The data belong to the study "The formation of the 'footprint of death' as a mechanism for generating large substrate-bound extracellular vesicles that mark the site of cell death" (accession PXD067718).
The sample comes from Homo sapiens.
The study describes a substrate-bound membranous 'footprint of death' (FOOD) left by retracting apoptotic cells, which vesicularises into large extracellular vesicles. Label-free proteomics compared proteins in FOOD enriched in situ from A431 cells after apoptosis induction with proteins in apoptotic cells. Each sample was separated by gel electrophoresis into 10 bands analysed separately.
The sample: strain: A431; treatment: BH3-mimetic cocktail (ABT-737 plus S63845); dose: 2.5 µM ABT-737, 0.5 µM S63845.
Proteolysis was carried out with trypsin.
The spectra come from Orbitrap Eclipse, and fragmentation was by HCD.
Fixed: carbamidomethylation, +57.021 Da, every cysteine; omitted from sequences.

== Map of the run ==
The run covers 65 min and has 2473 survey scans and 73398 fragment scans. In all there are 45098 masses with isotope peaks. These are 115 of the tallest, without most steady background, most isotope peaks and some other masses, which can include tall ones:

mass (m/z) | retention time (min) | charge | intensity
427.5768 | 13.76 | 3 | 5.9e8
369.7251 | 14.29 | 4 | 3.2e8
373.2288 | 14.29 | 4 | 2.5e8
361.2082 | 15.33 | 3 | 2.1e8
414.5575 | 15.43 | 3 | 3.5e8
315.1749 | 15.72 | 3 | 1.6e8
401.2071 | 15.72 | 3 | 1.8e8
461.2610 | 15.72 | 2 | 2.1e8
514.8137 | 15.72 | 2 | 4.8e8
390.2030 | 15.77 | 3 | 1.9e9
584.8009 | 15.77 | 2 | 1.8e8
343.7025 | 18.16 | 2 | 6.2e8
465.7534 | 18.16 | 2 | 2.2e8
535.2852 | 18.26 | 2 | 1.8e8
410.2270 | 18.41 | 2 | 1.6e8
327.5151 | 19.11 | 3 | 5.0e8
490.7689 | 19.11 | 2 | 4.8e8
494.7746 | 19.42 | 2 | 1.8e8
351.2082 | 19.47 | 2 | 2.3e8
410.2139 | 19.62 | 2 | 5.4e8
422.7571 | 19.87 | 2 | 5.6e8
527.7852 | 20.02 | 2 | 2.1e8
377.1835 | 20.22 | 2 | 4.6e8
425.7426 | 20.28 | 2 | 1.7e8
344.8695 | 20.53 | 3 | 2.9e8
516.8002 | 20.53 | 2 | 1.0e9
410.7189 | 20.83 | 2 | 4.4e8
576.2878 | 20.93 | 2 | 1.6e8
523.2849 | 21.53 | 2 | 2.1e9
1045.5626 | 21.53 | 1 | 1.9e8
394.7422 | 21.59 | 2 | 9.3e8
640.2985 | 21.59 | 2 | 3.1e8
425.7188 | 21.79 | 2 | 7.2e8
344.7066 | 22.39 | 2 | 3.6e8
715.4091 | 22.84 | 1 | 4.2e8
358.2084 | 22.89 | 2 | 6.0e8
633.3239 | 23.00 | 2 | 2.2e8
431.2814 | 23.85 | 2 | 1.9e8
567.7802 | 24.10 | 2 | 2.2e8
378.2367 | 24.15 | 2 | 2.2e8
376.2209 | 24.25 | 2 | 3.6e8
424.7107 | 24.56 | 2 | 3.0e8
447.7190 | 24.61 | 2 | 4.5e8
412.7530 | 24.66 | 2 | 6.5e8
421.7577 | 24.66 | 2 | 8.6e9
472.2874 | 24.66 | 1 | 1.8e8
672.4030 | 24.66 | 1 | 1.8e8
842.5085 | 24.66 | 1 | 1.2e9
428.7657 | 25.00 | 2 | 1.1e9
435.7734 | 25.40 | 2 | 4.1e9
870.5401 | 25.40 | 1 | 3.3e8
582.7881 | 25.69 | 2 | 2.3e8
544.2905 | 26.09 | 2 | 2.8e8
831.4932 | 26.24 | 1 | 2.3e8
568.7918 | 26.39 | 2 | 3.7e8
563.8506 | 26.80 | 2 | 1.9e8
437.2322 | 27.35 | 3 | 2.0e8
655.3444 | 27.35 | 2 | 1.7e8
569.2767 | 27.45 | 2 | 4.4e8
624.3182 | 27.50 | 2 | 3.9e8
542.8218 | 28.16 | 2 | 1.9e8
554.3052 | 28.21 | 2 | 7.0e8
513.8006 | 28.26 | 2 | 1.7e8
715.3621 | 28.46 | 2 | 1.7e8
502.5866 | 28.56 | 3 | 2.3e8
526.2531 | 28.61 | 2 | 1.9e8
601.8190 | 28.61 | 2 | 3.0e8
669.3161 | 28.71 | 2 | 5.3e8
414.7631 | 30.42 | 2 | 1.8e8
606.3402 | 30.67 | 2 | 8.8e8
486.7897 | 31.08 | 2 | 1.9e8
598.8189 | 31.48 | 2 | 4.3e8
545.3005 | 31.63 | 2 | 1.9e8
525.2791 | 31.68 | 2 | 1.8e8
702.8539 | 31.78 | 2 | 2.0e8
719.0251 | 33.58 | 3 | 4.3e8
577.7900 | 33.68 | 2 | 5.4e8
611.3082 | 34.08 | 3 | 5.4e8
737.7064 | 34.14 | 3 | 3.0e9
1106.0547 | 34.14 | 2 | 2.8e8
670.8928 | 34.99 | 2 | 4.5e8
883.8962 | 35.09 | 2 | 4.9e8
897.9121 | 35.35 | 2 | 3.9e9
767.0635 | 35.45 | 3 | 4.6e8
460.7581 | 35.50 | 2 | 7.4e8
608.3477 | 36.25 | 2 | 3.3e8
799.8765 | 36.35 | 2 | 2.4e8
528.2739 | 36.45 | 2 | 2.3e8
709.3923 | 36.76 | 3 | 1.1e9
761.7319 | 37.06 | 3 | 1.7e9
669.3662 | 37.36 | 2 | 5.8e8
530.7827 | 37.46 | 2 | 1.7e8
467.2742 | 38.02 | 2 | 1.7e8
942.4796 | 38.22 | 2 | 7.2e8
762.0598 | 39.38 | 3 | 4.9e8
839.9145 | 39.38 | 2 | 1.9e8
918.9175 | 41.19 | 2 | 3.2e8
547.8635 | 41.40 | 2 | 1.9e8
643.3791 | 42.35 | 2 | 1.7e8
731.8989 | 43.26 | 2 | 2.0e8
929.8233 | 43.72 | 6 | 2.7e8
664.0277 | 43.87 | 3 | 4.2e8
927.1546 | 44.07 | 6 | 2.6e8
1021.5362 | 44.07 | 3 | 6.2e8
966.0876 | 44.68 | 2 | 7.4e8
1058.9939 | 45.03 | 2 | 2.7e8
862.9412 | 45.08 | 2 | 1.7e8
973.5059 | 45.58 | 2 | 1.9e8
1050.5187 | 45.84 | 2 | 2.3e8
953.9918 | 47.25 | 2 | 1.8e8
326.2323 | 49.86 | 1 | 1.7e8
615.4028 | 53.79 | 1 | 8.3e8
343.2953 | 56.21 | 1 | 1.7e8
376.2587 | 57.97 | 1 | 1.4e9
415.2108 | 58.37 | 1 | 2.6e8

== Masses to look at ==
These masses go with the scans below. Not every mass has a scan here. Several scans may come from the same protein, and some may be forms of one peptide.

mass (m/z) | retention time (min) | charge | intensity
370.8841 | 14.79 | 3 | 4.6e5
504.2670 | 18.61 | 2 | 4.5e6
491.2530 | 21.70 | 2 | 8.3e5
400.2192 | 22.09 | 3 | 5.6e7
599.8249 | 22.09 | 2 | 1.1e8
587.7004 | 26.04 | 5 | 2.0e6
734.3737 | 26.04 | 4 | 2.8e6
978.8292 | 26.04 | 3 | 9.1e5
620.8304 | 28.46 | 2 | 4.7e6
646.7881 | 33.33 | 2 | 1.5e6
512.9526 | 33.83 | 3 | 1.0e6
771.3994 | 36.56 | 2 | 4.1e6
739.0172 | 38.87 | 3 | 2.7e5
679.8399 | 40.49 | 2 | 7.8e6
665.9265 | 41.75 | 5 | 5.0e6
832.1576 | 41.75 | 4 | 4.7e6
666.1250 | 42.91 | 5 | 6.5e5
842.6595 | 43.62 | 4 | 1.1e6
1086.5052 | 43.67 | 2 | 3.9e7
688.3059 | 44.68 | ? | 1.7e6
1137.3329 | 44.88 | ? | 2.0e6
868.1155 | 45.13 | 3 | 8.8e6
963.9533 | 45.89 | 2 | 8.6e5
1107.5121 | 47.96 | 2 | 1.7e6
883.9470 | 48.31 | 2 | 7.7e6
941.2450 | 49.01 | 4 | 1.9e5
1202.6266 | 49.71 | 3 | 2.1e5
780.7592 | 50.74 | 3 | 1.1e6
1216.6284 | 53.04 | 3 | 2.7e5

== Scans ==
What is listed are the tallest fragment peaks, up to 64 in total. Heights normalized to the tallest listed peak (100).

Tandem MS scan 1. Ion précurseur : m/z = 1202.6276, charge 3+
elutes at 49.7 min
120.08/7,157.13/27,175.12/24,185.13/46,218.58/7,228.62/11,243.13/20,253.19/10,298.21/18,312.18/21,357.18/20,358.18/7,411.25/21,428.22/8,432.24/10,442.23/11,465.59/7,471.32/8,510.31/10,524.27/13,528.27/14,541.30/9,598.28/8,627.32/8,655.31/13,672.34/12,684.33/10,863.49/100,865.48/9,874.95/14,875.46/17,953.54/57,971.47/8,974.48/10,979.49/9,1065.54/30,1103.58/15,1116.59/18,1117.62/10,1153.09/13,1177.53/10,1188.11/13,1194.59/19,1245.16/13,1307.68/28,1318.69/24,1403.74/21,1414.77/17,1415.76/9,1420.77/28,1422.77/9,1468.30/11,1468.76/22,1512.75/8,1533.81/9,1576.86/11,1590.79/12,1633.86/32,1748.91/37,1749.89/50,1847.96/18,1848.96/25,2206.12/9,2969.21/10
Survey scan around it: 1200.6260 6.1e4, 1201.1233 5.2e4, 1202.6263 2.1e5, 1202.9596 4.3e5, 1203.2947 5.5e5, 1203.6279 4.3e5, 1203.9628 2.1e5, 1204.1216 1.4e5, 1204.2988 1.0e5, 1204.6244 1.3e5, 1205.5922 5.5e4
Fragment ions: [(175.12, "y1 +R"), (312.18, "y2 +H"), (411.25, "y3 +V"), (510.31, "y4 +V"), (863.49, "y7 +PQQ"), (432.24, "y7++"), (1065.54, "y9 +SD"), (1194.59, "y10 +E"), (1307.68, "y11 +L"), (1420.77, "y12 +I"), (1576.86, "y14 +GV"), (1633.86, "y15 +G"), (1748.91, "y16 +D"), (874.95, "y16++"), (1847.96, "y17 +V"), (1188.11, "y22++"), (185.13, "b2 +AL"), (298.21, "b3 +L"), (541.30, "b5 +EN"), (672.34, "b6 +M"), (1403.74, "y12-NH3"), (524.27, "b5-NH3"), (655.31, "b6-NH3"), (157.13, "a2"), (243.13, "int. LE"), (357.18, "int. LEN"), (120.08, "Imm-F"), (875.46, "y16++ isotope"), (1848.96, "y17 isotope")]
Top hit: ALLENMEGLFLAVDEIVDGGVILESDPQQVVHR
ID confidence: secure

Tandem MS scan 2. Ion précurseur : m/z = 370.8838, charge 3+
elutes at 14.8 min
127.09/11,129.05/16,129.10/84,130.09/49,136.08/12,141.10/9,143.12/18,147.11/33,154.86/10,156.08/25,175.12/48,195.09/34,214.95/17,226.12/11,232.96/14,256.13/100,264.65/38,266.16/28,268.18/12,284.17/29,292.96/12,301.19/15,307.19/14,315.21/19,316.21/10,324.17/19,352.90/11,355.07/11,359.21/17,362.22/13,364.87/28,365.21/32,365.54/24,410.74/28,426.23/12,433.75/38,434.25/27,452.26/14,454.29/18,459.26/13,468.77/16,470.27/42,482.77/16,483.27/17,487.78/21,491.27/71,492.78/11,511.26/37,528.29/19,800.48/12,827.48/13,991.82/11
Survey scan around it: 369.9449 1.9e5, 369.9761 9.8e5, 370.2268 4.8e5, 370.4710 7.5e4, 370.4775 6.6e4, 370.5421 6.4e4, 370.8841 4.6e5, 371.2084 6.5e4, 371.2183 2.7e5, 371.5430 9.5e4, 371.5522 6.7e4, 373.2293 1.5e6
Fragment ions: [(147.11, "y1 +K"), (284.17, "y2 +H"), (470.27, "y4 +SV"), (528.29, "b4"), (264.65, "b4++"), (827.48, "b7 +ISV"), (482.77, "b8++ +H"), (129.10, "y1-H2O"), (130.09, "y1-NH3"), (266.16, "y2-H2O"), (452.26, "y4-H2O"), (483.27, "y8-NH3++"), (268.18, "b2-NH3"), (511.26, "b4-NH3"), (256.13, "b4-NH3++"), (365.21, "prec-NH3+++"), (324.17, "int. SVH")]
Top hit: KRQDISVHK
ID confidence: secure

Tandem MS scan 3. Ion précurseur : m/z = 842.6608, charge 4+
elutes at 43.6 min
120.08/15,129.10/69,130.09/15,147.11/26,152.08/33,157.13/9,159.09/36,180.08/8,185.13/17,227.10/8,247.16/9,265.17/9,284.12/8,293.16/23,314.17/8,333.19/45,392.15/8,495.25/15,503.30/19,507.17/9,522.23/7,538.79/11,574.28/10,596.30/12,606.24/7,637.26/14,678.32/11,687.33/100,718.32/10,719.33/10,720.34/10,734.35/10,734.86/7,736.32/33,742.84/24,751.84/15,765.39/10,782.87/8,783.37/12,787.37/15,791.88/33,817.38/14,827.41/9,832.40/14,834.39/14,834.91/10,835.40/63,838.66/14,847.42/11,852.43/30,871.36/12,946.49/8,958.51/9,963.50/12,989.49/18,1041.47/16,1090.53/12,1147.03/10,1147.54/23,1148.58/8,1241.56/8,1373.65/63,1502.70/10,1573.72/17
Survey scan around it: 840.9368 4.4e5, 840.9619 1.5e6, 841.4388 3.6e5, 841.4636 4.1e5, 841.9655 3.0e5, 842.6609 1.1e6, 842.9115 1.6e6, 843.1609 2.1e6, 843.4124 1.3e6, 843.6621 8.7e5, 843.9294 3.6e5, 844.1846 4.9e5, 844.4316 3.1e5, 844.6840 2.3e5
Fragment ions: [(147.11, "y1 +K"), (333.19, "y2 +W"), (503.30, "y4 +GI"), (765.39, "y6 +FD"), (852.43, "y7 +S"), (989.49, "y8 +H"), (495.25, "y8++"), (1090.53, "y9 +T"), (1147.54, "y10 +G"), (574.28, "y10++"), (1373.65, "y12 +PE"), (687.33, "y12++"), (1502.70, "y13 +E"), (751.84, "y13++"), (1573.72, "y14 +A"), (787.37, "y14++"), (180.08, "b1 +(ac)-H"), (293.16, "b2 +L"), (522.23, "b4 +ND"), (637.26, "b5 +D"), (736.32, "b6 +V"), (835.40, "b7 +V"), (963.50, "b8 +K"), (538.79, "b9++ +I"), (596.30, "b10++ +D"), (734.35, "b12++ +FE"), (791.88, "b13++ +D"), (129.10, "y1-H2O"), (130.09, "y1-NH3"), (678.32, "y12-H2O++"), (742.84, "y13-H2O++"), (834.91, "y15-H2O++"), (718.32, "b6-H2O"), (817.38, "b7-H2O"), (782.87, "b13-H2O++"), (783.37, "b13-NH3++"), (832.40, "b14-H2O++"), (152.08, "a1"), (265.17, "a2"), (157.13, "int. IA-CO"), (185.13, "int. IA"), (227.10, "int. EP"), (284.12, "int. PEG"), (314.17, "int. DVV"), (392.15, "int. DFE"), (507.17, "int. DFED"), (120.08, "Imm-F"), (159.09, "Imm-W")]
Top hit: (ac)-HLNDDVVKIDFEDVIAEPEGTHSFDGIWK
ID confidence: probable

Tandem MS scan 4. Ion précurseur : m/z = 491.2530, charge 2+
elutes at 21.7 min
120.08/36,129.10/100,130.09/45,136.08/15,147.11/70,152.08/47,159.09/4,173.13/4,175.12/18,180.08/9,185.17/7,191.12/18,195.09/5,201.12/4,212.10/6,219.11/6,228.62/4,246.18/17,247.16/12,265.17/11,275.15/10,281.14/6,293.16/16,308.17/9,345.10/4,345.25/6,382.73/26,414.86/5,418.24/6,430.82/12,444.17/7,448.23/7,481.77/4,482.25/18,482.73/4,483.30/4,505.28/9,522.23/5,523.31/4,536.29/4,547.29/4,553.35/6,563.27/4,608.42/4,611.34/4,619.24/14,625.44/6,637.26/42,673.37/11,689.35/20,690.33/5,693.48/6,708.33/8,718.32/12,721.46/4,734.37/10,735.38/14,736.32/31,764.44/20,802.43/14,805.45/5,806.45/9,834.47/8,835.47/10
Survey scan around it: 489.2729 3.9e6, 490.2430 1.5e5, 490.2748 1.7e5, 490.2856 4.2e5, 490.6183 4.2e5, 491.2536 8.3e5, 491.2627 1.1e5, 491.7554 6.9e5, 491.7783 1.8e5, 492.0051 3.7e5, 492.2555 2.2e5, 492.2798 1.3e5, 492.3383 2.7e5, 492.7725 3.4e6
Relative to scan 3, this peptide measures about 2386.12 Da lighter. Recurring here: scan 3's b1, b2, b4, b5, b6 and y1.
Fragment ions: [(147.11, "y1 +K"), (246.18, "y2 +V"), (345.25, "y3 +V"), (689.35, "y6 +NDD"), (802.43, "y7 +L"), (180.08, "b1 +(ac)-H"), (293.16, "b2 +L"), (522.23, "b4 +ND"), (637.26, "b5 +D"), (736.32, "b6 +V"), (129.10, "y1-H2O"), (130.09, "y1-NH3"), (275.15, "b2-H2O"), (619.24, "b5-H2O"), (718.32, "b6-H2O"), (152.08, "a1"), (265.17, "a2"), (708.33, "a6"), (482.25, "prec-H2O++"), (345.10, "int. NDD"), (444.17, "int. NDDV")]
Top hit: (ac)-HLNDDVVK
ID confidence: probable

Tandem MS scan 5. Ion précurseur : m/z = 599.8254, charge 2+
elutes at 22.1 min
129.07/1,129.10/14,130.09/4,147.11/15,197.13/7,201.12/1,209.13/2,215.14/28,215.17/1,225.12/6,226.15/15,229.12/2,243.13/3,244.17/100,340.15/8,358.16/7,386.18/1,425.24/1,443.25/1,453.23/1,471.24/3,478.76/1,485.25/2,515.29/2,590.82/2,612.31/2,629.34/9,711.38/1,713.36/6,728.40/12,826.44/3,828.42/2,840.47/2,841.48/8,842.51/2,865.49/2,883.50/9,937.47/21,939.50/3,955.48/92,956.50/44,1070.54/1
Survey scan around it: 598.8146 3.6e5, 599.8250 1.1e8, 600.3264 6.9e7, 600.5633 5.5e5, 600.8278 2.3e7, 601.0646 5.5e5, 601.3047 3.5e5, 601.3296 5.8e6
Fragment ions: [(147.11, "y1 +K"), (244.17, "y2 +P"), (515.29, "y4 +RD"), (629.34, "y5 +N"), (728.40, "y6 +V"), (841.48, "y7 +L"), (478.76, "y8++ +D"), (243.13, "b2 +EI"), (358.16, "b3 +D"), (471.24, "b4 +L"), (955.48, "b8"), (129.10, "y1-H2O"), (130.09, "y1-NH3"), (226.15, "y2-H2O"), (612.31, "y5-NH3"), (711.38, "y6-NH3"), (225.12, "b2-H2O"), (340.15, "b3-H2O"), (453.23, "b4-H2O"), (937.47, "b8-H2O"), (215.14, "a2"), (443.25, "a4"), (590.82, "prec-H2O++"), (201.12, "int. ID-CO"), (229.12, "int. ID"), (386.18, "int. NRD"), (485.25, "int. VNRD")]
Top hit: EIDLVNRDPK
ID confidence: secure

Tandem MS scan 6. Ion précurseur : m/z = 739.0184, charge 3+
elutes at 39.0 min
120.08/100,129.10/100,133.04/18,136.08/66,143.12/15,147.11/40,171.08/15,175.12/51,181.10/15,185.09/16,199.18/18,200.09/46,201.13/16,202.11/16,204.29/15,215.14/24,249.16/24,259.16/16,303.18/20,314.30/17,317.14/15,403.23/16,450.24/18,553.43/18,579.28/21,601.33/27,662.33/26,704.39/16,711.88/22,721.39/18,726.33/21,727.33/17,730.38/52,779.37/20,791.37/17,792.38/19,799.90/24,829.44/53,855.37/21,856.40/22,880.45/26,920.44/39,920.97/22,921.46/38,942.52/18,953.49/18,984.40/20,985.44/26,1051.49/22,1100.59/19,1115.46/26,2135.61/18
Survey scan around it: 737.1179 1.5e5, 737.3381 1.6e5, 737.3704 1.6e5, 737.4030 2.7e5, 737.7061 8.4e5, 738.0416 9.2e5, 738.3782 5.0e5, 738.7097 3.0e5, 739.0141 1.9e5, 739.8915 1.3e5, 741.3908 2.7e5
Fragment ions: [(175.12, "y1 +R"), (303.18, "y2 +Q"), (450.24, "y3 +F"), (579.28, "y4 +E"), (726.33, "y5 +M(ox)"), (855.37, "y6 +E"), (984.40, "y7 +E"), (1115.46, "y8 +M"), (730.38, "b7"), (829.44, "b8 +V"), (942.52, "b9 +L"), (1100.59, "b11 +SA"), (662.33, "y5-CH4SO"), (791.37, "y6-CH4SO"), (120.08, "Imm-F")]
Top hit: KTLNASDVLSAMEEM(ox)EFQR
ID confidence: secure

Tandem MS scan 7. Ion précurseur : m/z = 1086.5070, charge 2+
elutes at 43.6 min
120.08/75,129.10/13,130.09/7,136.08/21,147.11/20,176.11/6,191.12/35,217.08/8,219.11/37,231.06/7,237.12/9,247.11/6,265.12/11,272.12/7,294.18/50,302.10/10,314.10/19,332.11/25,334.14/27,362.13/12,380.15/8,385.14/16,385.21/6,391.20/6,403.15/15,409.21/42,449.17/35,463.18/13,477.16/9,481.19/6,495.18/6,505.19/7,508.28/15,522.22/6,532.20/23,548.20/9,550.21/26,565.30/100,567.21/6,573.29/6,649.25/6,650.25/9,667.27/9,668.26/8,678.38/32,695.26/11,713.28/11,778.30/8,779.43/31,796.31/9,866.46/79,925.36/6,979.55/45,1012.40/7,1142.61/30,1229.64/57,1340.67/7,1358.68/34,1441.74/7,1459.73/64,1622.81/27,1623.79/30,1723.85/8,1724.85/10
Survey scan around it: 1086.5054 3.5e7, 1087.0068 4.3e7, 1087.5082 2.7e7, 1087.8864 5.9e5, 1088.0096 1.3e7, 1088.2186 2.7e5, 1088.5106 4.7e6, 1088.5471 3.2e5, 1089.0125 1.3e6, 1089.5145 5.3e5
Fragment ions: [(147.11, "y1 +K"), (294.18, "y2 +F"), (409.21, "y3 +D"), (508.28, "y4 +V"), (565.30, "y5 +G"), (678.38, "y6 +I"), (779.43, "y7 +T"), (866.46, "y8 +S"), (979.55, "y9 +I"), (1142.61, "y10 +Y"), (1229.64, "y11 +S"), (1358.68, "y12 +E"), (1459.73, "y13 +T"), (1622.81, "y14 +Y"), (1723.85, "y15 +T"), (219.11, "b2 +FA"), (334.14, "b3 +D"), (449.17, "b4 +D"), (550.21, "b5 +T"), (713.28, "b6 +Y"), (129.10, "y1-H2O"), (130.09, "y1-NH3"), (391.20, "y3-H2O"), (1340.67, "y12-H2O"), (532.20, "b5-H2O"), (695.26, "b6-H2O"), (796.31, "b7-H2O"), (925.36, "b8-H2O"), (191.12, "a2"), (522.22, "a5"), (217.08, "int. DT"), (231.06, "int. DD"), (237.12, "int. TY-CO"), (247.11, "int. TY-H2O"), (265.12, "int. TY"), (272.12, "int. GVD"), (302.10, "int. ADD"), (314.10, "int. DDT-H2O"), (332.11, "int. DDT"), (362.13, "int. DTY-H2O"), (380.15, "int. DTY"), (385.21, "int. IGVD"), (403.15, "int. ADDT"), (481.19, "int. DTYT"), (120.08, "Imm-F"), (136.08, "Imm-Y"), (1724.85, "y15 isotope")]
Top hit: FADDTYTESYISTIGVDFK
ID confidence: secure

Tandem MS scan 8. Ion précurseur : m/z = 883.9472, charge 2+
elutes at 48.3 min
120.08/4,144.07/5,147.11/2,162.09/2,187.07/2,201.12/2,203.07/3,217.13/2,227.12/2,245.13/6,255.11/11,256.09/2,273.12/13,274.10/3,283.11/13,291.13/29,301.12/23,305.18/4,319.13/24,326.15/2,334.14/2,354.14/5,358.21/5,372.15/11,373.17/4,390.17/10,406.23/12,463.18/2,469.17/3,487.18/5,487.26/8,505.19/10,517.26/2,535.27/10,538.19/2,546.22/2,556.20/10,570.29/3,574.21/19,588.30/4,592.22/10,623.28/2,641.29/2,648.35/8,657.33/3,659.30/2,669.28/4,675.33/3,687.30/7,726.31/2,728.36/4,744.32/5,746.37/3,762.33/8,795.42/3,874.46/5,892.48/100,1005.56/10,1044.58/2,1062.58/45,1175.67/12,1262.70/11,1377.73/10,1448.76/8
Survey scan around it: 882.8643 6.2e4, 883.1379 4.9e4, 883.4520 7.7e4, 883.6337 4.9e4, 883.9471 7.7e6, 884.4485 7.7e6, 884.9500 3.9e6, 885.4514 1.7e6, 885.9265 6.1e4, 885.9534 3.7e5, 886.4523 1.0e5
Fragment ions: [(147.11, "y1 +K"), (305.18, "y3 +SA"), (406.23, "y4 +T"), (535.27, "y5 +E"), (648.35, "y6 +L"), (795.42, "y7 +F"), (892.48, "y8 +P"), (1005.56, "y9 +I"), (1062.58, "y10 +G"), (1175.67, "y11 +L"), (1262.70, "y12 +S"), (1377.73, "y13 +D"), (1448.76, "y14 +A"), (319.13, "b2 +(ac)-EF"), (390.17, "b3 +A"), (505.19, "b4 +D"), (592.22, "b5 +S"), (762.33, "b7 +LG"), (201.12, "y2-NH3"), (517.26, "y5-H2O"), (874.46, "y8-H2O"), (1044.58, "y10-H2O"), (301.12, "b2-H2O"), (372.15, "b3-H2O"), (487.18, "b4-H2O"), (574.21, "b5-H2O"), (687.30, "b6-H2O"), (744.32, "b7-H2O"), (144.07, "a1"), (291.13, "a2"), (187.07, "int. AD"), (203.07, "int. DS"), (217.13, "int. PF-CO"), (245.13, "int. PF"), (256.09, "int. ADS-H2O"), (274.10, "int. ADS"), (334.14, "int. FAD"), (358.21, "int. IPF"), (373.17, "int. DSLG"), (487.26, "int. PFLE"), (588.30, "int. PFLET"), (675.33, "int. PFLETS"), (120.08, "Imm-F")]
Top hit: (ac)-EFADSLGIPFLETSAK
ID confidence: favoured

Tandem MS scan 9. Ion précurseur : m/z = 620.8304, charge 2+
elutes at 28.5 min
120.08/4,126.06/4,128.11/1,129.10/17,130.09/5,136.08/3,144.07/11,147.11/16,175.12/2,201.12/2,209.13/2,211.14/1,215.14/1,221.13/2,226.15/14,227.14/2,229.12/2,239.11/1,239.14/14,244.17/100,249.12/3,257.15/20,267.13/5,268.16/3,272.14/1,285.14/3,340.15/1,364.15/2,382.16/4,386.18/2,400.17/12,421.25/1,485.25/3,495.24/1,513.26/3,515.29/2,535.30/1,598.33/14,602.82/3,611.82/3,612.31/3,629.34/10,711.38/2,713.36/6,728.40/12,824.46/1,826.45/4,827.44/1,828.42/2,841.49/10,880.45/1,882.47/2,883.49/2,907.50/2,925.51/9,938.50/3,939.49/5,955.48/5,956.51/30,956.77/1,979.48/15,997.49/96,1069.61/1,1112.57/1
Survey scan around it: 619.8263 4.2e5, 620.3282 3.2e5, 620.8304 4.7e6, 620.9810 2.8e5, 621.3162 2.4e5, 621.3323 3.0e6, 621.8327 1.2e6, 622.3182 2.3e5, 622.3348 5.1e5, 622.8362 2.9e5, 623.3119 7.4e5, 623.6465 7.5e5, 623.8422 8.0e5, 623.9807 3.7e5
Against scan 5, this peptide measures about 42.01 Da heavier. Shared peaks include that scan's y1, y2, y4, y5, y6 and y7. Moved by the same mass: that scan's b2 to 285.14, b3 to 400.17, b4 to 513.26, b8 to 997.49.
Fragment ions: [(147.11, "y1 +K"), (244.17, "y2 +P"), (515.29, "y4 +RD"), (629.34, "y5 +N"), (728.40, "y6 +V"), (841.49, "y7 +L"), (421.25, "y7++"), (956.51, "y8 +D"), (1069.61, "y9 +I"), (535.30, "y9++"), (285.14, "b2 +(ac)-EI"), (400.17, "b3 +D"), (513.26, "b4 +L"), (882.47, "b7 +VNR"), (997.49, "b8 +D"), (129.10, "y1-H2O"), (130.09, "y1-NH3"), (226.15, "y2-H2O"), (227.14, "y2-NH3"), (711.38, "y6-NH3"), (824.46, "y7-NH3"), (938.50, "y8-H2O"), (939.49, "y8-NH3"), (267.13, "b2-H2O"), (382.16, "b3-H2O"), (495.24, "b4-H2O"), (979.48, "b8-H2O"), (144.07, "a1"), (257.15, "a2"), (611.82, "prec-H2O++"), (201.12, "int. ID-CO"), (229.12, "int. ID"), (272.14, "int. RD"), (386.18, "int. NRD"), (485.25, "int. VNRD")]
Top hit: (ac)-EIDLVNRDPK
ID confidence: favoured

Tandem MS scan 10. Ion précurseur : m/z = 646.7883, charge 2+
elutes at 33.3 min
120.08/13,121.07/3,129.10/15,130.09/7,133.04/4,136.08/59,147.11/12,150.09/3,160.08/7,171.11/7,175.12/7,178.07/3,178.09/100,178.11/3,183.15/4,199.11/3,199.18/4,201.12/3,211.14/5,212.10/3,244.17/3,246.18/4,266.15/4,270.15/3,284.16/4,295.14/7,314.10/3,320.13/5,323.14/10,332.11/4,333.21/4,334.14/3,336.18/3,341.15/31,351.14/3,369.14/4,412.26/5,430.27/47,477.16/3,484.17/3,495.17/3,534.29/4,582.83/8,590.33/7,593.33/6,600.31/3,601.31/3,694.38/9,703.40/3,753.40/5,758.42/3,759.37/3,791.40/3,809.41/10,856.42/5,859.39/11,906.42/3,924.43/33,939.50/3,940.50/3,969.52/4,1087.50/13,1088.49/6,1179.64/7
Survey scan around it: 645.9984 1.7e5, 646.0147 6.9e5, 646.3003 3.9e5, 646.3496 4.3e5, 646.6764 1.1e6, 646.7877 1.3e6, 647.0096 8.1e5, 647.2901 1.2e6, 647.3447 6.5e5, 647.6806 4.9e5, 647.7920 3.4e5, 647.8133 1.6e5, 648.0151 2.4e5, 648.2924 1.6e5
Fragment ions: [(147.11, "y1 +K"), (246.18, "y2 +V"), (333.21, "y3 +S"), (430.27, "y4 +P"), (593.33, "y5 +Y"), (694.38, "y6 +T"), (809.41, "y7 +D"), (924.43, "y8 +D"), (1087.50, "y9 +Y"), (369.14, "b2 +(ac)-YY"), (484.17, "b3 +D"), (129.10, "y1-H2O"), (130.09, "y1-NH3"), (412.26, "y4-H2O"), (791.40, "y7-H2O"), (906.42, "y8-H2O"), (351.14, "b2-H2O"), (178.09, "a1"), (341.15, "a2"), (266.15, "int. PSV-H2O"), (284.16, "int. PSV"), (314.10, "int. DDT-H2O"), (332.11, "int. DDT"), (495.17, "int. YDDT"), (136.08, "Imm-Y")]
Top hit: (ac)-YYDDTYPSVK
ID confidence: probable

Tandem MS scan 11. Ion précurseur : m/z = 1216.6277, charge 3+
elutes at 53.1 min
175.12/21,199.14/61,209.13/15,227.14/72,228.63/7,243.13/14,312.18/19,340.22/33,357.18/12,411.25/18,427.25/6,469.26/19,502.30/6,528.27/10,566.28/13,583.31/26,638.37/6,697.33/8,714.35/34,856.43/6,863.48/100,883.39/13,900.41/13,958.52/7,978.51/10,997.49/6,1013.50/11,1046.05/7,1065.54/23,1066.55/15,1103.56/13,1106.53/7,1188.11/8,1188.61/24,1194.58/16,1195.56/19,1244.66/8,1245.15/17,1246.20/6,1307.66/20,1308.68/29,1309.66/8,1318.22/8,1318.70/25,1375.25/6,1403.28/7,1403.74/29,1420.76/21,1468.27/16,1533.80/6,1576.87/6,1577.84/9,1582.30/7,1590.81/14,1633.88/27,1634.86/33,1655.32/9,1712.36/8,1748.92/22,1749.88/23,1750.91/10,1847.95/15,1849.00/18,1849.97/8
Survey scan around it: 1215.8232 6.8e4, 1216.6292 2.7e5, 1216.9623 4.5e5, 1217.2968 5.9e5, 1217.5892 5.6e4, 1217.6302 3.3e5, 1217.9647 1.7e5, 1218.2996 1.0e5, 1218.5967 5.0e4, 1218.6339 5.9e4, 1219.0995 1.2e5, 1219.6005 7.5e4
Relative to scan 1, this peptide measures about 42.00 Da heavier. Recurring here: scan 1's y10, y11, y12, y14, y15, y16, y17 and y22++. Shifted by that mass: scan 1's b5 to 583.31, b6 to 714.35.
Fragment ions: [(175.12, "y1 +R"), (312.18, "y2 +H"), (411.25, "y3 +V"), (638.37, "y5 +QV"), (863.48, "y7 +PQ"), (978.51, "y8 +D"), (1065.54, "y9 +S"), (1194.58, "y10 +E"), (1307.66, "y11 +L"), (1420.76, "y12 +I"), (1576.87, "y14 +GV"), (1633.88, "y15 +G"), (1748.92, "y16 +D"), (1847.95, "y17 +V"), (1188.11, "y22++"), (1244.66, "y23++ +L"), (1103.56, "y30+++"), (227.14, "b2 +(ac)-AL"), (340.22, "b3 +L"), (469.26, "b4 +E"), (583.31, "b5 +N"), (714.35, "b6 +M"), (900.41, "b8 +EG"), (1013.50, "b9 +L"), (1403.74, "y12-NH3"), (1309.66, "y24-NH3++"), (209.13, "b2-H2O"), (566.28, "b5-NH3"), (697.33, "b6-NH3"), (883.39, "b8-NH3"), (199.14, "a2"), (243.13, "int. LE"), (357.18, "int. LEN"), (1245.15, "y23++ isotope")]
Top hit: (ac)-ALLENMEGLFLAVDEIVDGGVILESDPQQVVHR
ID confidence: probable

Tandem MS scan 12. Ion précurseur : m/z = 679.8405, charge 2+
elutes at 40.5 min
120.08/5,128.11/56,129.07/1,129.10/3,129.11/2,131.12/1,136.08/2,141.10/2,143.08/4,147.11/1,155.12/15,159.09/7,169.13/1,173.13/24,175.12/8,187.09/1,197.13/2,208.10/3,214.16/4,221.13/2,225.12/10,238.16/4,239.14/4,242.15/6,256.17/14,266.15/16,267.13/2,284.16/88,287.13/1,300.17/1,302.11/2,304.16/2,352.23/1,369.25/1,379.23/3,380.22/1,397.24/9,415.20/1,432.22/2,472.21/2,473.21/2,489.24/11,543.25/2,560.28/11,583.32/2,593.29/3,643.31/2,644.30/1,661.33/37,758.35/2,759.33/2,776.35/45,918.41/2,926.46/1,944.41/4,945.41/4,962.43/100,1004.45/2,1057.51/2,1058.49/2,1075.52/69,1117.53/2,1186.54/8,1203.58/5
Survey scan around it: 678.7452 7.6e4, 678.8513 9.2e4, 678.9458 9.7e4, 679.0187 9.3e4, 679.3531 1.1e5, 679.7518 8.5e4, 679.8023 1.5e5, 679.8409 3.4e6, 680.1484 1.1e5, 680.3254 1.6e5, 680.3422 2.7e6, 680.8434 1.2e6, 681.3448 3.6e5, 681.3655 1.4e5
Fragment ions: [(175.12, "y1 +R"), (304.16, "y2 +E"), (432.22, "y3 +Q"), (489.24, "y4 +G"), (560.28, "y5 +A"), (661.33, "y6 +T"), (776.35, "y7 +D"), (962.43, "y8 +W"), (1075.52, "y9 +I"), (1203.58, "y10 +Q"), (284.16, "b2 +(ac)-LQ"), (397.24, "b3 +I"), (583.32, "b4 +W"), (287.13, "y2-NH3"), (415.20, "y3-NH3"), (472.21, "y4-NH3"), (543.25, "y5-NH3"), (643.31, "y6-H2O"), (644.30, "y6-NH3"), (758.35, "y7-H2O"), (945.41, "y8-NH3"), (473.21, "y8-NH3++"), (1057.51, "y9-H2O"), (1058.49, "y9-NH3"), (1186.54, "y10-NH3"), (593.29, "y10-H2O++"), (266.15, "b2-H2O"), (267.13, "b2-NH3"), (379.23, "b3-H2O"), (380.22, "b3-NH3"), (128.11, "a1"), (256.17, "a2"), (369.25, "a3"), (129.07, "int. AG"), (214.16, "int. QI-CO"), (242.15, "int. QI"), (300.17, "int. IW"), (302.11, "int. WD"), (129.11, "Imm-R"), (159.09, "Imm-W")]
Top hit: (ac)-LQIWDTAGQER
ID confidence: favoured
Competing matches: (ac)-LQLWDTAGQER (outside chance)

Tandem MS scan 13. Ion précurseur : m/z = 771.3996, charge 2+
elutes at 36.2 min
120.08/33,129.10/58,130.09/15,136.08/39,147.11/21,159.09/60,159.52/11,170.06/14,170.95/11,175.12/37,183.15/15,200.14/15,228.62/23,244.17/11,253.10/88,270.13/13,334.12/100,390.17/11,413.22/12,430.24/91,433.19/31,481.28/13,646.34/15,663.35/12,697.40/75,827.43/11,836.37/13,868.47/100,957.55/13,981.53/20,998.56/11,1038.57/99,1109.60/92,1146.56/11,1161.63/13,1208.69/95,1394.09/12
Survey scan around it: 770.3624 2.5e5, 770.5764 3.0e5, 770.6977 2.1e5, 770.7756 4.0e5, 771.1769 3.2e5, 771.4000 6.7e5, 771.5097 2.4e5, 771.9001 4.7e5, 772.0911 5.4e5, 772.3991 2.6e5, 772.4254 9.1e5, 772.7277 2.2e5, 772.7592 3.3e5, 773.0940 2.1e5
Fragment ions: [(175.12, "y1 +R"), (430.24, "y4 +PGT"), (697.40, "y7 +PGL"), (868.47, "y9 +GN"), (981.53, "y10 +L"), (1038.57, "y11 +G"), (1109.60, "y12 +A"), (1208.69, "y13 +V"), (334.12, "b2 +WM(ox)"), (433.19, "b3 +V"), (413.22, "y4-NH3"), (159.09, "Imm-W")]
Top hit: WM(ox)VAGLGNPGLPGTR
ID confidence: secure

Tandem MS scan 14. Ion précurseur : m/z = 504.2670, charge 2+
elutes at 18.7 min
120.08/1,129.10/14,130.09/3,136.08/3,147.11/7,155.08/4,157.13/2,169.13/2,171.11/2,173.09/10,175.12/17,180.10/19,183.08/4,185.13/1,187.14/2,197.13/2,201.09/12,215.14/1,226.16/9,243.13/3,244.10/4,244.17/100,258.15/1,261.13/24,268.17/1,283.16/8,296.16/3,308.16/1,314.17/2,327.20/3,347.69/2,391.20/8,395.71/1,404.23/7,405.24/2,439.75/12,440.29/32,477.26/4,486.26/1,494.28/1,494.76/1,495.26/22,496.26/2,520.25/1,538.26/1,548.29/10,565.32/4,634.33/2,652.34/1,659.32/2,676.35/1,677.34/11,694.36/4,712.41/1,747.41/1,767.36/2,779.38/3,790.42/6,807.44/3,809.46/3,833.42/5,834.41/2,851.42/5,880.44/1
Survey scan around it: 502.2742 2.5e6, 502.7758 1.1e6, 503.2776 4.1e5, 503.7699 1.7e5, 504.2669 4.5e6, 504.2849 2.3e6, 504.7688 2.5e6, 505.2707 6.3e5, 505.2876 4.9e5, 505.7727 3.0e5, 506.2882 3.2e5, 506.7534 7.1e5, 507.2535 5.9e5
Fragment ions: [(175.12, "y1 +R"), (494.28, "y3 +YR"), (565.32, "y4 +A"), (283.16, "y4++"), (694.36, "y5 +E"), (347.69, "y5++"), (807.44, "y6 +L"), (404.23, "y6++"), (439.75, "y7++ +A"), (201.09, "b2 +EA"), (314.17, "b3 +L"), (833.42, "b7"), (477.26, "y3-NH3"), (548.29, "y4-NH3"), (676.35, "y5-H2O"), (677.34, "y5-NH3"), (790.42, "y6-NH3"), (395.71, "y6-NH3++"), (183.08, "b2-H2O"), (296.16, "b3-H2O"), (173.09, "a2"), (495.26, "prec-H2O++"), (520.25, "int. EAYR"), (136.08, "Imm-Y")]
Top hit: EALEAYRR
ID confidence: secure

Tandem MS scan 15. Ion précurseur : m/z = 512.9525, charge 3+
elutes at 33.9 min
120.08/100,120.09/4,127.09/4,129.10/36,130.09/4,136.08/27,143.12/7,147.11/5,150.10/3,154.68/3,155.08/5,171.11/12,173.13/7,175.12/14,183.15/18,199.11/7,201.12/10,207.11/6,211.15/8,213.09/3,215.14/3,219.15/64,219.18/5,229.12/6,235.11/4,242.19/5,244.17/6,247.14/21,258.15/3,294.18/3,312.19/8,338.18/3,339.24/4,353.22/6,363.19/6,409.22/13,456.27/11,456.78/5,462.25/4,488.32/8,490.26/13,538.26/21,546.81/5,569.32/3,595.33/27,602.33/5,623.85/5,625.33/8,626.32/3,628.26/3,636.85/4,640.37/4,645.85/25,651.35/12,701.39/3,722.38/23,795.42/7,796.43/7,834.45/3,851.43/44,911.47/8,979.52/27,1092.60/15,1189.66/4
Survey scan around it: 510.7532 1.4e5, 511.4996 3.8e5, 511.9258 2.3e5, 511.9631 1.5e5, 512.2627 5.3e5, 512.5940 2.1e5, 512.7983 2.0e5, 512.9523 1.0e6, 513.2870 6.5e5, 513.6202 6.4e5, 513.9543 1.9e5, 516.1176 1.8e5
Fragment ions: [(175.12, "y1 +R"), (338.18, "y2 +Y"), (409.22, "y3 +A"), (538.26, "y4 +E"), (651.35, "y5 +L"), (722.38, "y6 +A"), (851.43, "y7 +E"), (979.52, "y8 +K"), (490.26, "y8++"), (1092.60, "y9 +L"), (546.81, "y9++"), (1189.66, "y10 +P"), (595.33, "y10++"), (645.85, "y11++ +T"), (247.14, "b2 +FV"), (636.85, "y11-H2O++"), (219.15, "a2"), (171.11, "int. TP-CO"), (173.13, "int. VT-CO"), (183.15, "int. PL-CO"), (199.11, "int. TP"), (201.12, "int. VT"), (207.11, "int. AY-CO"), (211.15, "int. PL"), (235.11, "int. AY"), (242.19, "int. LK"), (258.15, "int. KE"), (312.19, "int. TPL"), (339.24, "int. PLK"), (120.08, "Imm-F"), (136.08, "Imm-Y")]
Top hit: FVTPLKEALEAYR
ID confidence: secure

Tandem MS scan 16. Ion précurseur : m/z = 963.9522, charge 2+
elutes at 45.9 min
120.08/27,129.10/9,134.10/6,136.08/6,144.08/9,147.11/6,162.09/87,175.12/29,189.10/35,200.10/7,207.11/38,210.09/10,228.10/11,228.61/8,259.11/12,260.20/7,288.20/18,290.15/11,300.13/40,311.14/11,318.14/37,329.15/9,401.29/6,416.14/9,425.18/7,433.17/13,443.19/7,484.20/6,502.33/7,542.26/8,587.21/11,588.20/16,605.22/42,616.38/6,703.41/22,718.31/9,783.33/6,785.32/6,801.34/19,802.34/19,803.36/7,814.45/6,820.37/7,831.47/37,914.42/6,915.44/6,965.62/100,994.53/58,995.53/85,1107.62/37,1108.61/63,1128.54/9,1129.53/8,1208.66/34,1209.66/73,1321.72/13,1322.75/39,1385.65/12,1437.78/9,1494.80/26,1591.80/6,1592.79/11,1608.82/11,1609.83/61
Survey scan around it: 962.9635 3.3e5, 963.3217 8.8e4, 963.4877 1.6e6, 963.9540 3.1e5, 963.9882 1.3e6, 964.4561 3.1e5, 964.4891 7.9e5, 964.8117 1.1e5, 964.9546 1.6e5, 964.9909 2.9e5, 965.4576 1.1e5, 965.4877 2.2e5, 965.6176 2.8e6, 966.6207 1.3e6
Fragment ions: [(147.11, "y1 +K"), (260.20, "y2 +I"), (1128.54, "y10"), (1385.65, "y12 +EQ"), (228.10, "b2 +(ac)-NA"), (329.15, "b3 +T"), (443.19, "b4 +N"), (542.26, "b5 +V"), (129.10, "y1-H2O"), (210.09, "b2-H2O"), (311.14, "b3-H2O"), (425.18, "b4-H2O"), (200.10, "a2"), (120.08, "Imm-F")]
Top hit: (ac)-NATNVEQSFMTMAAEIK
ID confidence: outside chance

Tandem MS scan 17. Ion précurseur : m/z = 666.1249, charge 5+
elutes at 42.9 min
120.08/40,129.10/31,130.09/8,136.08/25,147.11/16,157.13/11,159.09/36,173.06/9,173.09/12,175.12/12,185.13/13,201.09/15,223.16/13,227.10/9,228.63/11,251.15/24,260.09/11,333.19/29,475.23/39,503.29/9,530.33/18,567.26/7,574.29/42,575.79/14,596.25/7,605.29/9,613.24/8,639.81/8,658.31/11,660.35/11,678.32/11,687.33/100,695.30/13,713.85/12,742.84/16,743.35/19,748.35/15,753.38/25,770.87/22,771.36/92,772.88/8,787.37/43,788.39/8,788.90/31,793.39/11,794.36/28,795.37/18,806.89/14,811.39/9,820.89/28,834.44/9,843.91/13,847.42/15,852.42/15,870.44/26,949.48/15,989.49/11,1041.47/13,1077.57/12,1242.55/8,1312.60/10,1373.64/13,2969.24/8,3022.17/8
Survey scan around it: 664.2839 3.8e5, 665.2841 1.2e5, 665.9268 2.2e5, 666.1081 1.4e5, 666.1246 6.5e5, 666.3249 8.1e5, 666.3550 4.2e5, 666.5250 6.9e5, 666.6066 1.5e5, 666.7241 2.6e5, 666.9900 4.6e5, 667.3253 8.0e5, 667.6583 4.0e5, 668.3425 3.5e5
Relative to scan 3, the neutral mass is about 41.03 Da lighter. The peaks in common include that scan's y2, y4, y7, y8, y10++, y12, y12++ and y14++. Moved by the same mass, divided by the ion's charge: that scan's b6 to 695.30, b7 to 794.36, b10++ to 575.79, b12++ to 713.85, b13++ to 771.36.
Fragment ions: [(147.11, "y1 +K"), (333.19, "y2 +W"), (503.29, "y4 +GI"), (852.42, "y7 +SFD"), (989.49, "y8 +H"), (574.29, "y10++ +GT"), (1373.64, "y12 +PE"), (687.33, "y12++"), (787.37, "y14++ +AE"), (843.91, "y15++ +I"), (949.48, "y25+++"), (251.15, "b2 +HL"), (695.30, "b6"), (794.36, "b7 +V"), (575.79, "b10++ +KID"), (713.85, "b12++ +FE"), (771.36, "b13++ +D"), (820.89, "b14++ +V"), (129.10, "y1-H2O"), (130.09, "y1-NH3"), (748.35, "y6-NH3"), (678.32, "y12-H2O++"), (742.84, "y13-H2O++"), (743.35, "y13-NH3++"), (223.16, "a2"), (157.13, "int. IA-CO"), (173.06, "int. DG"), (173.09, "int. AE-CO"), (185.13, "int. IA"), (201.09, "int. AE"), (227.10, "int. EP"), (120.08, "Imm-F"), (159.09, "Imm-W")]
Top hit: HLN(deam)DDVVKIDFEDVIAEPEGTHSFDGIWK
ID confidence: probable

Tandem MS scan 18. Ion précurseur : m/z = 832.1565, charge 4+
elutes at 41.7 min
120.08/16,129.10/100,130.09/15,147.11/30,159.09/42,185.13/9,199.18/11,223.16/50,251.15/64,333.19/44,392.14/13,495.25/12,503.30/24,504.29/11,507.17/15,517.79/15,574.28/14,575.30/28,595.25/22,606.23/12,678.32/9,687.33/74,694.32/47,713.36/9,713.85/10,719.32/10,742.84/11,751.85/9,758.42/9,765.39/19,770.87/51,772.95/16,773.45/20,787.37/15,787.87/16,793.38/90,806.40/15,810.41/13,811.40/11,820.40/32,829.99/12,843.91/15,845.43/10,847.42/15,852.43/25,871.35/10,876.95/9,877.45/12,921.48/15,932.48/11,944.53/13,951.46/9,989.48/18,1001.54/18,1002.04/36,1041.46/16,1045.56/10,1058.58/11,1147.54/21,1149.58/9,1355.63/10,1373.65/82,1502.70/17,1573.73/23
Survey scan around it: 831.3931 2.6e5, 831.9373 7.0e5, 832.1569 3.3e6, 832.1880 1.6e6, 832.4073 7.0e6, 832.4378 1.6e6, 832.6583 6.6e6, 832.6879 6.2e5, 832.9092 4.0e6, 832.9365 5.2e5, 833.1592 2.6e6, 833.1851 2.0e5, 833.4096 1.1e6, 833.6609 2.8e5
Against scan 17, the neutral mass is about 0.99 Da lighter. Recurring here: that scan's y4, y7, y8, y10++, y12, y12++, y14++ and y15++. Moved by the same mass, divided by the ion's charge: scan 17's b6 to 694.32, b7 to 793.38, b10++ to 575.30, b12++ to 713.36, b13++ to 770.87.
Fragment ions: [(147.11, "y1 +K"), (333.19, "y2 +W"), (503.30, "y4 +GI"), (765.39, "y6 +FD"), (852.43, "y7 +S"), (989.48, "y8 +H"), (495.25, "y8++"), (574.28, "y10++ +GT"), (1373.65, "y12 +PE"), (687.33, "y12++"), (1502.70, "y13 +E"), (751.85, "y13++"), (1573.73, "y14 +A"), (787.37, "y14++"), (843.91, "y15++ +I"), (251.15, "b2 +HL"), (595.25, "b5 +NDD"), (694.32, "b6 +V"), (793.38, "b7 +V"), (921.48, "b8 +K"), (517.79, "b9++ +I"), (575.30, "b10++ +D"), (713.36, "b12++ +FE"), (770.87, "b13++ +D"), (820.40, "b14++ +V"), (876.95, "b15++ +I"), (129.10, "y1-H2O"), (130.09, "y1-NH3"), (1355.63, "y12-H2O"), (678.32, "y12-H2O++"), (742.84, "y13-H2O++"), (811.40, "b14-H2O++"), (223.16, "a2"), (185.13, "int. IA"), (392.14, "int. DFE"), (507.17, "int. DFED"), (120.08, "Imm-F"), (159.09, "Imm-W"), (713.85, "b12++ isotope"), (787.87, "y14++ isotope"), (877.45, "b15++ isotope")]
Top hit: HLNDDVVKIDFEDVIAEPEGTHSFDGIWK
ID confidence: secure

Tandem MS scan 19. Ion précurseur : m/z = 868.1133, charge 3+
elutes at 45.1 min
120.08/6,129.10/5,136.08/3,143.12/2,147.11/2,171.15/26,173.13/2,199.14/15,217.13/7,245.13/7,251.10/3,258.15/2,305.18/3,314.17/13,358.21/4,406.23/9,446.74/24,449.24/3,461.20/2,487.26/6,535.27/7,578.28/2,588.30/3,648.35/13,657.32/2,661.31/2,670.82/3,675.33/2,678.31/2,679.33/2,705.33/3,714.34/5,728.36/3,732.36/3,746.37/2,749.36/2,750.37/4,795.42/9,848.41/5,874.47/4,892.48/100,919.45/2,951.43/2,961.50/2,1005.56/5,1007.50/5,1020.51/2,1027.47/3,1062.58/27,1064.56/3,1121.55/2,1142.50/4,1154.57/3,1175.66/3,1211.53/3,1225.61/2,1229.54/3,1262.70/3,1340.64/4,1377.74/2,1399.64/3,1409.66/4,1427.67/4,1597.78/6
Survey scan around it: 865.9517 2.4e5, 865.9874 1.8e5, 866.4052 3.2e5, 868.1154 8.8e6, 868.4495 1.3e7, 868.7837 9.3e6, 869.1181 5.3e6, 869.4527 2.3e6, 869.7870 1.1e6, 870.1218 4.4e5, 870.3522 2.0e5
Fragment ions: [(147.11, "y1 +K"), (305.18, "y3 +SA"), (406.23, "y4 +T"), (535.27, "y5 +E"), (648.35, "y6 +L"), (795.42, "y7 +F"), (892.48, "y8 +P"), (446.74, "y8++"), (1005.56, "y9 +I"), (1062.58, "y10 +G"), (1175.66, "y11 +L"), (1262.70, "y12 +S"), (1377.74, "y13 +D"), (199.14, "b2 +VV"), (314.17, "b3 +D"), (578.28, "b5 +YT"), (679.33, "b6 +T"), (750.37, "b7 +A"), (1007.50, "b9 +KE"), (1154.57, "b10 +F"), (1225.61, "b11 +A"), (1340.64, "b12 +D"), (670.82, "b12++"), (1427.67, "b13 +S"), (714.34, "b13++"), (1597.78, "b15 +LG"), (129.10, "y1-H2O"), (874.47, "y8-H2O"), (661.31, "b6-H2O"), (732.36, "b7-H2O"), (1409.66, "b13-H2O"), (705.33, "b13-H2O++"), (171.15, "a2"), (217.13, "int. PF-CO"), (245.13, "int. PF"), (258.15, "int. KE"), (358.21, "int. IPF"), (487.26, "int. PFLE"), (588.30, "int. PFLET"), (675.33, "int. PFLETS"), (120.08, "Imm-F"), (136.08, "Imm-Y")]
Top hit: VVDYTTAKEFADSLGIPFLETSAK
ID confidence: secure

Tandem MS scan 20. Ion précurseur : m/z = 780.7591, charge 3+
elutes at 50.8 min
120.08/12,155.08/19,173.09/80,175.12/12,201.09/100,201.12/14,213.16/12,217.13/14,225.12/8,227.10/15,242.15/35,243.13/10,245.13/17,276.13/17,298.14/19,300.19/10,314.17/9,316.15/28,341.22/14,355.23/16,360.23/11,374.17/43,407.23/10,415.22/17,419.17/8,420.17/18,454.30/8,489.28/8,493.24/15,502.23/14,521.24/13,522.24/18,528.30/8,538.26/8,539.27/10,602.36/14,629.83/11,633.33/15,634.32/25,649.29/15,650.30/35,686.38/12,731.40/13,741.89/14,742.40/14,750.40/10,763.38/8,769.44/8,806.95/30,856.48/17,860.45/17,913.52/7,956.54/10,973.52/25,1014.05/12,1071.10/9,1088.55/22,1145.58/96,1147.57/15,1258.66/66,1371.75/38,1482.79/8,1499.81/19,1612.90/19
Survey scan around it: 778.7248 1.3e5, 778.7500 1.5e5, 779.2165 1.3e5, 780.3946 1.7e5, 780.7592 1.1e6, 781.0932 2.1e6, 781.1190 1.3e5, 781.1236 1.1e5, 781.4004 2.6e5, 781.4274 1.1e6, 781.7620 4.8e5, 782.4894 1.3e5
Fragment ions: [(175.12, "y1 +R"), (360.23, "y3 +GK"), (489.28, "y4 +E"), (602.36, "y5 +L"), (731.40, "y6 +E"), (860.45, "y7 +E"), (973.52, "y8 +L"), (1088.55, "y9 +D"), (1145.58, "y10 +G"), (1258.66, "y11 +L"), (629.83, "y11++"), (1371.75, "y12 +L"), (686.38, "y12++"), (1499.81, "y13 +Q"), (750.40, "y13++"), (1612.90, "y14 +L"), (806.95, "y14++"), (856.48, "y15++ +V"), (956.54, "y17++ +SL"), (1014.05, "y18++ +D"), (201.09, "b2 +AE"), (314.17, "b3 +L"), (1482.79, "y13-NH3"), (741.89, "y13-NH3++"), (173.09, "a2"), (201.12, "int. SL"), (213.16, "int. LV"), (225.12, "int. EL-H2O"), (242.15, "int. LQ"), (243.13, "int. EL"), (298.14, "int. LDS-H2O"), (300.19, "int. SLV"), (316.15, "int. LDS"), (341.22, "int. VLQ"), (355.23, "int. LQL"), (454.30, "int. LVLQ")]
Top hit: AELDSLVLQLLGDLEELEGKR
ID confidence: secure

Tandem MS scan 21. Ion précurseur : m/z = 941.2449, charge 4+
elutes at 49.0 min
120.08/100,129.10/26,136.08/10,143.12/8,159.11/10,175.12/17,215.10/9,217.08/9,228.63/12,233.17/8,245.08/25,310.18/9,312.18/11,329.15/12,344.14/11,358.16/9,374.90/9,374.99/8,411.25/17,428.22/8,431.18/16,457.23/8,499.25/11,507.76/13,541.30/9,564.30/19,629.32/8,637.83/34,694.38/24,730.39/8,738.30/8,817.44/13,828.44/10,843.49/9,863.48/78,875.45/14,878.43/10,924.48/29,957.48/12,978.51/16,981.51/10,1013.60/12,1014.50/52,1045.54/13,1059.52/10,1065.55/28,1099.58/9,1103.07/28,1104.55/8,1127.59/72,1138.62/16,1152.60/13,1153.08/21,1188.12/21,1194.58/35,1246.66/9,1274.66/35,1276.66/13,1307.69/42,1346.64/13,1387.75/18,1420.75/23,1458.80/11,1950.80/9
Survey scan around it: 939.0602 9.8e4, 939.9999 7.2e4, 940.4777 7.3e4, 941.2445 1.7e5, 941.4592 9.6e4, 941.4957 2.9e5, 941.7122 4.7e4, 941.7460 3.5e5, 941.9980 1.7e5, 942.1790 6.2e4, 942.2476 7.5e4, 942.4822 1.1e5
Compared with scan 1, the neutral mass is about 156.09 Da heavier. Recurring here: that scan's y2, y3, y7, y9, y10, y11, y12 and y22++. Shifted by that mass: scan 1's b6 to 828.44 (b7 here).
Fragment ions: [(175.12, "y1 +R"), (312.18, "y2 +H"), (411.25, "y3 +V"), (863.48, "y7"), (978.51, "y8 +D"), (1065.55, "y9 +S"), (1194.58, "y10 +E"), (1307.69, "y11 +L"), (1420.75, "y12 +I"), (817.44, "y15++ +GGV"), (924.48, "y17++ +VD"), (1045.54, "y19++ +EI"), (1103.07, "y20++ +D"), (1152.60, "y21++ +V"), (1188.12, "y22++ +A"), (828.44, "b7"), (957.48, "b8 +E"), (1014.50, "b9 +G"), (507.76, "b9++"), (1127.59, "b10 +L"), (564.30, "b10++"), (1274.66, "b11 +F"), (637.83, "b11++"), (1387.75, "b12 +L"), (694.38, "b12++"), (1458.80, "b13 +A"), (499.25, "b9-NH3++"), (629.32, "b11-NH3++"), (1246.66, "a11"), (215.10, "int. VD"), (217.08, "int. ES"), (245.08, "int. DE"), (329.15, "int. VDGG"), (344.14, "int. VDE"), (358.16, "int. DEI"), (457.23, "int. VDEI"), (120.08, "Imm-F")]
Top hit: RALLENMEGLFLAVDEIVDGGVILESDPQQVVHR
ID confidence: secure

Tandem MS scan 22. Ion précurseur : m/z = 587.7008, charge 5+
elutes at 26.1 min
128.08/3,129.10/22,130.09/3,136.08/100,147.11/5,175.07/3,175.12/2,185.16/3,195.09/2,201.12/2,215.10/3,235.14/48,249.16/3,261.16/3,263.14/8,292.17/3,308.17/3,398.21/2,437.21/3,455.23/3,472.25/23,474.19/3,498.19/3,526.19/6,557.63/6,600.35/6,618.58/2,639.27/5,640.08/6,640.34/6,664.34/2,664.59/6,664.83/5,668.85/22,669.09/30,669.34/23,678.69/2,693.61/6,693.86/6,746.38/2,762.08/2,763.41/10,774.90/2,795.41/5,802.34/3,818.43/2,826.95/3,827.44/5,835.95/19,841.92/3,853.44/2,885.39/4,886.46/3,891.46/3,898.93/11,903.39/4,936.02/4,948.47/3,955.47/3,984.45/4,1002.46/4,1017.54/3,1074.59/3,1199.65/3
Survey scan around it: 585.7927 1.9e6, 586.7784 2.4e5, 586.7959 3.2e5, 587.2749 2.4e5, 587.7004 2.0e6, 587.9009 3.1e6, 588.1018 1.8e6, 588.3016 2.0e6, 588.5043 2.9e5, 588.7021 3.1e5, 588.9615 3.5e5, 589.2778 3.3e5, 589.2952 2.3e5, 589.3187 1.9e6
Fragment ions: [(147.11, "y1 +K"), (261.16, "y2 +N"), (472.25, "y4 +PN"), (600.35, "y5 +K"), (763.41, "y6 +Y"), (835.95, "y14++"), (557.63, "y14+++"), (936.02, "y16++ +TV"), (1017.54, "y17++ +Y"), (678.69, "y17+++"), (762.08, "y19+++ +HL"), (891.46, "y23+++"), (263.14, "b2 +YV"), (129.10, "y1-H2O"), (130.09, "y1-NH3"), (455.23, "y4-NH3"), (292.17, "y5-NH3++"), (746.38, "y6-NH3"), (826.95, "y14-H2O++"), (827.44, "y14-NH3++"), (235.14, "a2"), (195.09, "int. GH"), (201.12, "int. TV"), (215.10, "int. VD"), (308.17, "int. GHL"), (437.21, "int. EGHL"), (136.08, "Imm-Y")]
Top hit: YVDSEGHLYTVPIREQGNIYKPNNK
ID confidence: probable

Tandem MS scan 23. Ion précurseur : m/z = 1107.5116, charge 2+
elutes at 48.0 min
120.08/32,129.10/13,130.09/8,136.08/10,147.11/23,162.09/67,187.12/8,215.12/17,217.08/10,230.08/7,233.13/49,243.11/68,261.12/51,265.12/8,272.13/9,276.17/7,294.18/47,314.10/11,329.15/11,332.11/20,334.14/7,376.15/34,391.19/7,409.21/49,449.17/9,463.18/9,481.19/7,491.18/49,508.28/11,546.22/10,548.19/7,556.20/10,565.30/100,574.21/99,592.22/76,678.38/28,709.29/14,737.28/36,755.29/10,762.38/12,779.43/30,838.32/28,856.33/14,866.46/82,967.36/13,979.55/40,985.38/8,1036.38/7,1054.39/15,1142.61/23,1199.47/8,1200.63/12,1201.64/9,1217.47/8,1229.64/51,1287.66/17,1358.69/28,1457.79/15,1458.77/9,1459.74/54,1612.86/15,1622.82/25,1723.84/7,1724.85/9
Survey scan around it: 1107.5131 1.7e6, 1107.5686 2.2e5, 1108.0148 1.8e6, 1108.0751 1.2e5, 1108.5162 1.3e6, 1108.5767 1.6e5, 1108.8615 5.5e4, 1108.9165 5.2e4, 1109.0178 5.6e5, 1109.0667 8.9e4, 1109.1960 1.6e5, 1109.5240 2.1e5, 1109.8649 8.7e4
Relative to scan 7, this peptide measures about 42.01 Da heavier. The peaks in common include that scan's y7, y8, y9, y10, y11, y12, y13 and y15. Shifted by that mass: that scan's b2 to 261.12, b3 to 376.15, b4 to 491.18, b5 to 592.22, b6 to 755.29.
Fragment ions: [(147.11, "y1 +K"), (294.18, "y2 +F"), (409.21, "y3 +D"), (508.28, "y4 +V"), (565.30, "y5 +G"), (678.38, "y6 +I"), (779.43, "y7 +T"), (866.46, "y8 +S"), (979.55, "y9 +I"), (1142.61, "y10 +Y"), (1229.64, "y11 +S"), (1358.69, "y12 +E"), (1459.74, "y13 +T"), (1723.84, "y15 +TY"), (261.12, "b2 +(ac)-FA"), (376.15, "b3 +D"), (491.18, "b4 +D"), (592.22, "b5 +T"), (755.29, "b6 +Y"), (856.33, "b7 +T"), (985.38, "b8 +E"), (129.10, "y1-H2O"), (130.09, "y1-NH3"), (276.17, "y2-H2O"), (391.19, "y3-H2O"), (243.11, "b2-H2O"), (574.21, "b5-H2O"), (737.28, "b6-H2O"), (838.32, "b7-H2O"), (967.36, "b8-H2O"), (1054.39, "b9-H2O"), (1217.47, "b10-H2O"), (162.09, "a1"), (233.13, "a2"), (463.18, "a4"), (217.08, "int. DT"), (265.12, "int. TY"), (272.13, "int. GVD"), (314.10, "int. DDT-H2O"), (332.11, "int. DDT"), (481.19, "int. DTYT"), (120.08, "Imm-F"), (136.08, "Imm-Y"), (1724.85, "y15 isotope")]
Top hit: (ac)-FADDTYTESYISTIGVDFK
ID confidence: favoured

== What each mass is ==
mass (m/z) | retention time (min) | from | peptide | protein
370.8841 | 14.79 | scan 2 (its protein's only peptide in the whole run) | KRQDISVHK | MPHOSPH10 (rests on one peptide)
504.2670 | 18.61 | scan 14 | EALEAYRR | POLE3
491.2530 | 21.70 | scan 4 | (ac)-HLNDDVVK | CAV1
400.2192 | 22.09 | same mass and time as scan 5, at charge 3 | EIDLVNRDPK | CAV1 (or a close relative)
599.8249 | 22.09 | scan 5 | EIDLVNRDPK | CAV1 (or a close relative)
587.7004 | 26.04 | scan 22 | YVDSEGHLYTVPIREQGNIYKPNNK | CAV1
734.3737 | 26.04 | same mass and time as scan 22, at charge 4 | YVDSEGHLYTVPIREQGNIYKPNNK | CAV1
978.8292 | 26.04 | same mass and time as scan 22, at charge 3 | YVDSEGHLYTVPIREQGNIYKPNNK | CAV1
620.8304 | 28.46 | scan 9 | (ac)-EIDLVNRDPK (uncertain) | CAV1 (or a close relative), if the peptide is right
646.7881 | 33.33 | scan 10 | (ac)-YYDDTYPSVK | COPZ1
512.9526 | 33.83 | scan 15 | FVTPLKEALEAYR | POLE3
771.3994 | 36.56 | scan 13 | WM(ox)VAGLGNPGLPGTR | PTRH1
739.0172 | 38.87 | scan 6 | KTLNASDVLSAMEEM(ox)EFQR | POLE3
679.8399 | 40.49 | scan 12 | (ac)-LQIWDTAGQER (uncertain) | RAB1A (or a close relative), if the peptide is right
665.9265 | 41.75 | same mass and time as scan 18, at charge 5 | HLNDDVVKIDFEDVIAEPEGTHSFDGIWK | CAV1
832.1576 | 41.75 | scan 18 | HLNDDVVKIDFEDVIAEPEGTHSFDGIWK | CAV1
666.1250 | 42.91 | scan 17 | HLN(deam)DDVVKIDFEDVIAEPEGTHSFDGIWK | CAV1
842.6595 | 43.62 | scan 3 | (ac)-HLNDDVVKIDFEDVIAEPEGTHSFDGIWK | CAV1
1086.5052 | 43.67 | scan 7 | FADDTYTESYISTIGVDFK | RAB1A (or a close relative)
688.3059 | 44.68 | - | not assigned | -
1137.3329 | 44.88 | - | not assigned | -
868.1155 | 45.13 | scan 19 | VVDYTTAKEFADSLGIPFLETSAK | RAB1A
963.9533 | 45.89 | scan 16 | (ac)-NATNVEQSFMTMAAEIK (only a guess) | RAB1A, if the peptide is right
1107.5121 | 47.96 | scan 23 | (ac)-FADDTYTESYISTIGVDFK (uncertain) | RAB1A (or a close relative), if the peptide is right
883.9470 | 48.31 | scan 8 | (ac)-EFADSLGIPFLETSAK (uncertain) | RAB1A (or a close relative), if the peptide is right
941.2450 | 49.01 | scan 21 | RALLENMEGLFLAVDEIVDGGVILESDPQQVVHR | COPZ1
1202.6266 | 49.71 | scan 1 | ALLENMEGLFLAVDEIVDGGVILESDPQQVVHR | COPZ1
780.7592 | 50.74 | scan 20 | AELDSLVLQLLGDLEELEGKR | VMA22
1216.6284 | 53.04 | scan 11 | (ac)-ALLENMEGLFLAVDEIVDGGVILESDPQQVVHR | COPZ1

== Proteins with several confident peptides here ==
- Scans 1, 10, 11 and 21: 3 peptides of Coatomer subunit zeta-1 (COPZ1, P61923). These scans cover residues 30-39 and 112-145 of its 177 residues.
- Scans 3, 4, 5, 17, 18 and 22: 4 peptides of Caveolin-1 (CAV1, Q03135). These scans cover residues 6-30 and 48-86 of its 178 residues. 1 of the peptides could also come from a close relative. Scan 9 may belong here too.
- Scans 6, 14 and 15: 3 peptides of DNA polymerase epsilon subunit 3 (POLE3, Q9NRF9). These scans cover residues 62-94 of its 147 residues.
- Scans 7 and 19: 2 peptides of Ras-related protein Rab-1A (RAB1A, P62820). These scans cover residues 31-49 and 133-156 of its 205 residues. 1 of the peptides could also come from a close relative. Scans 8, 12, 16 and 23 may belong here too.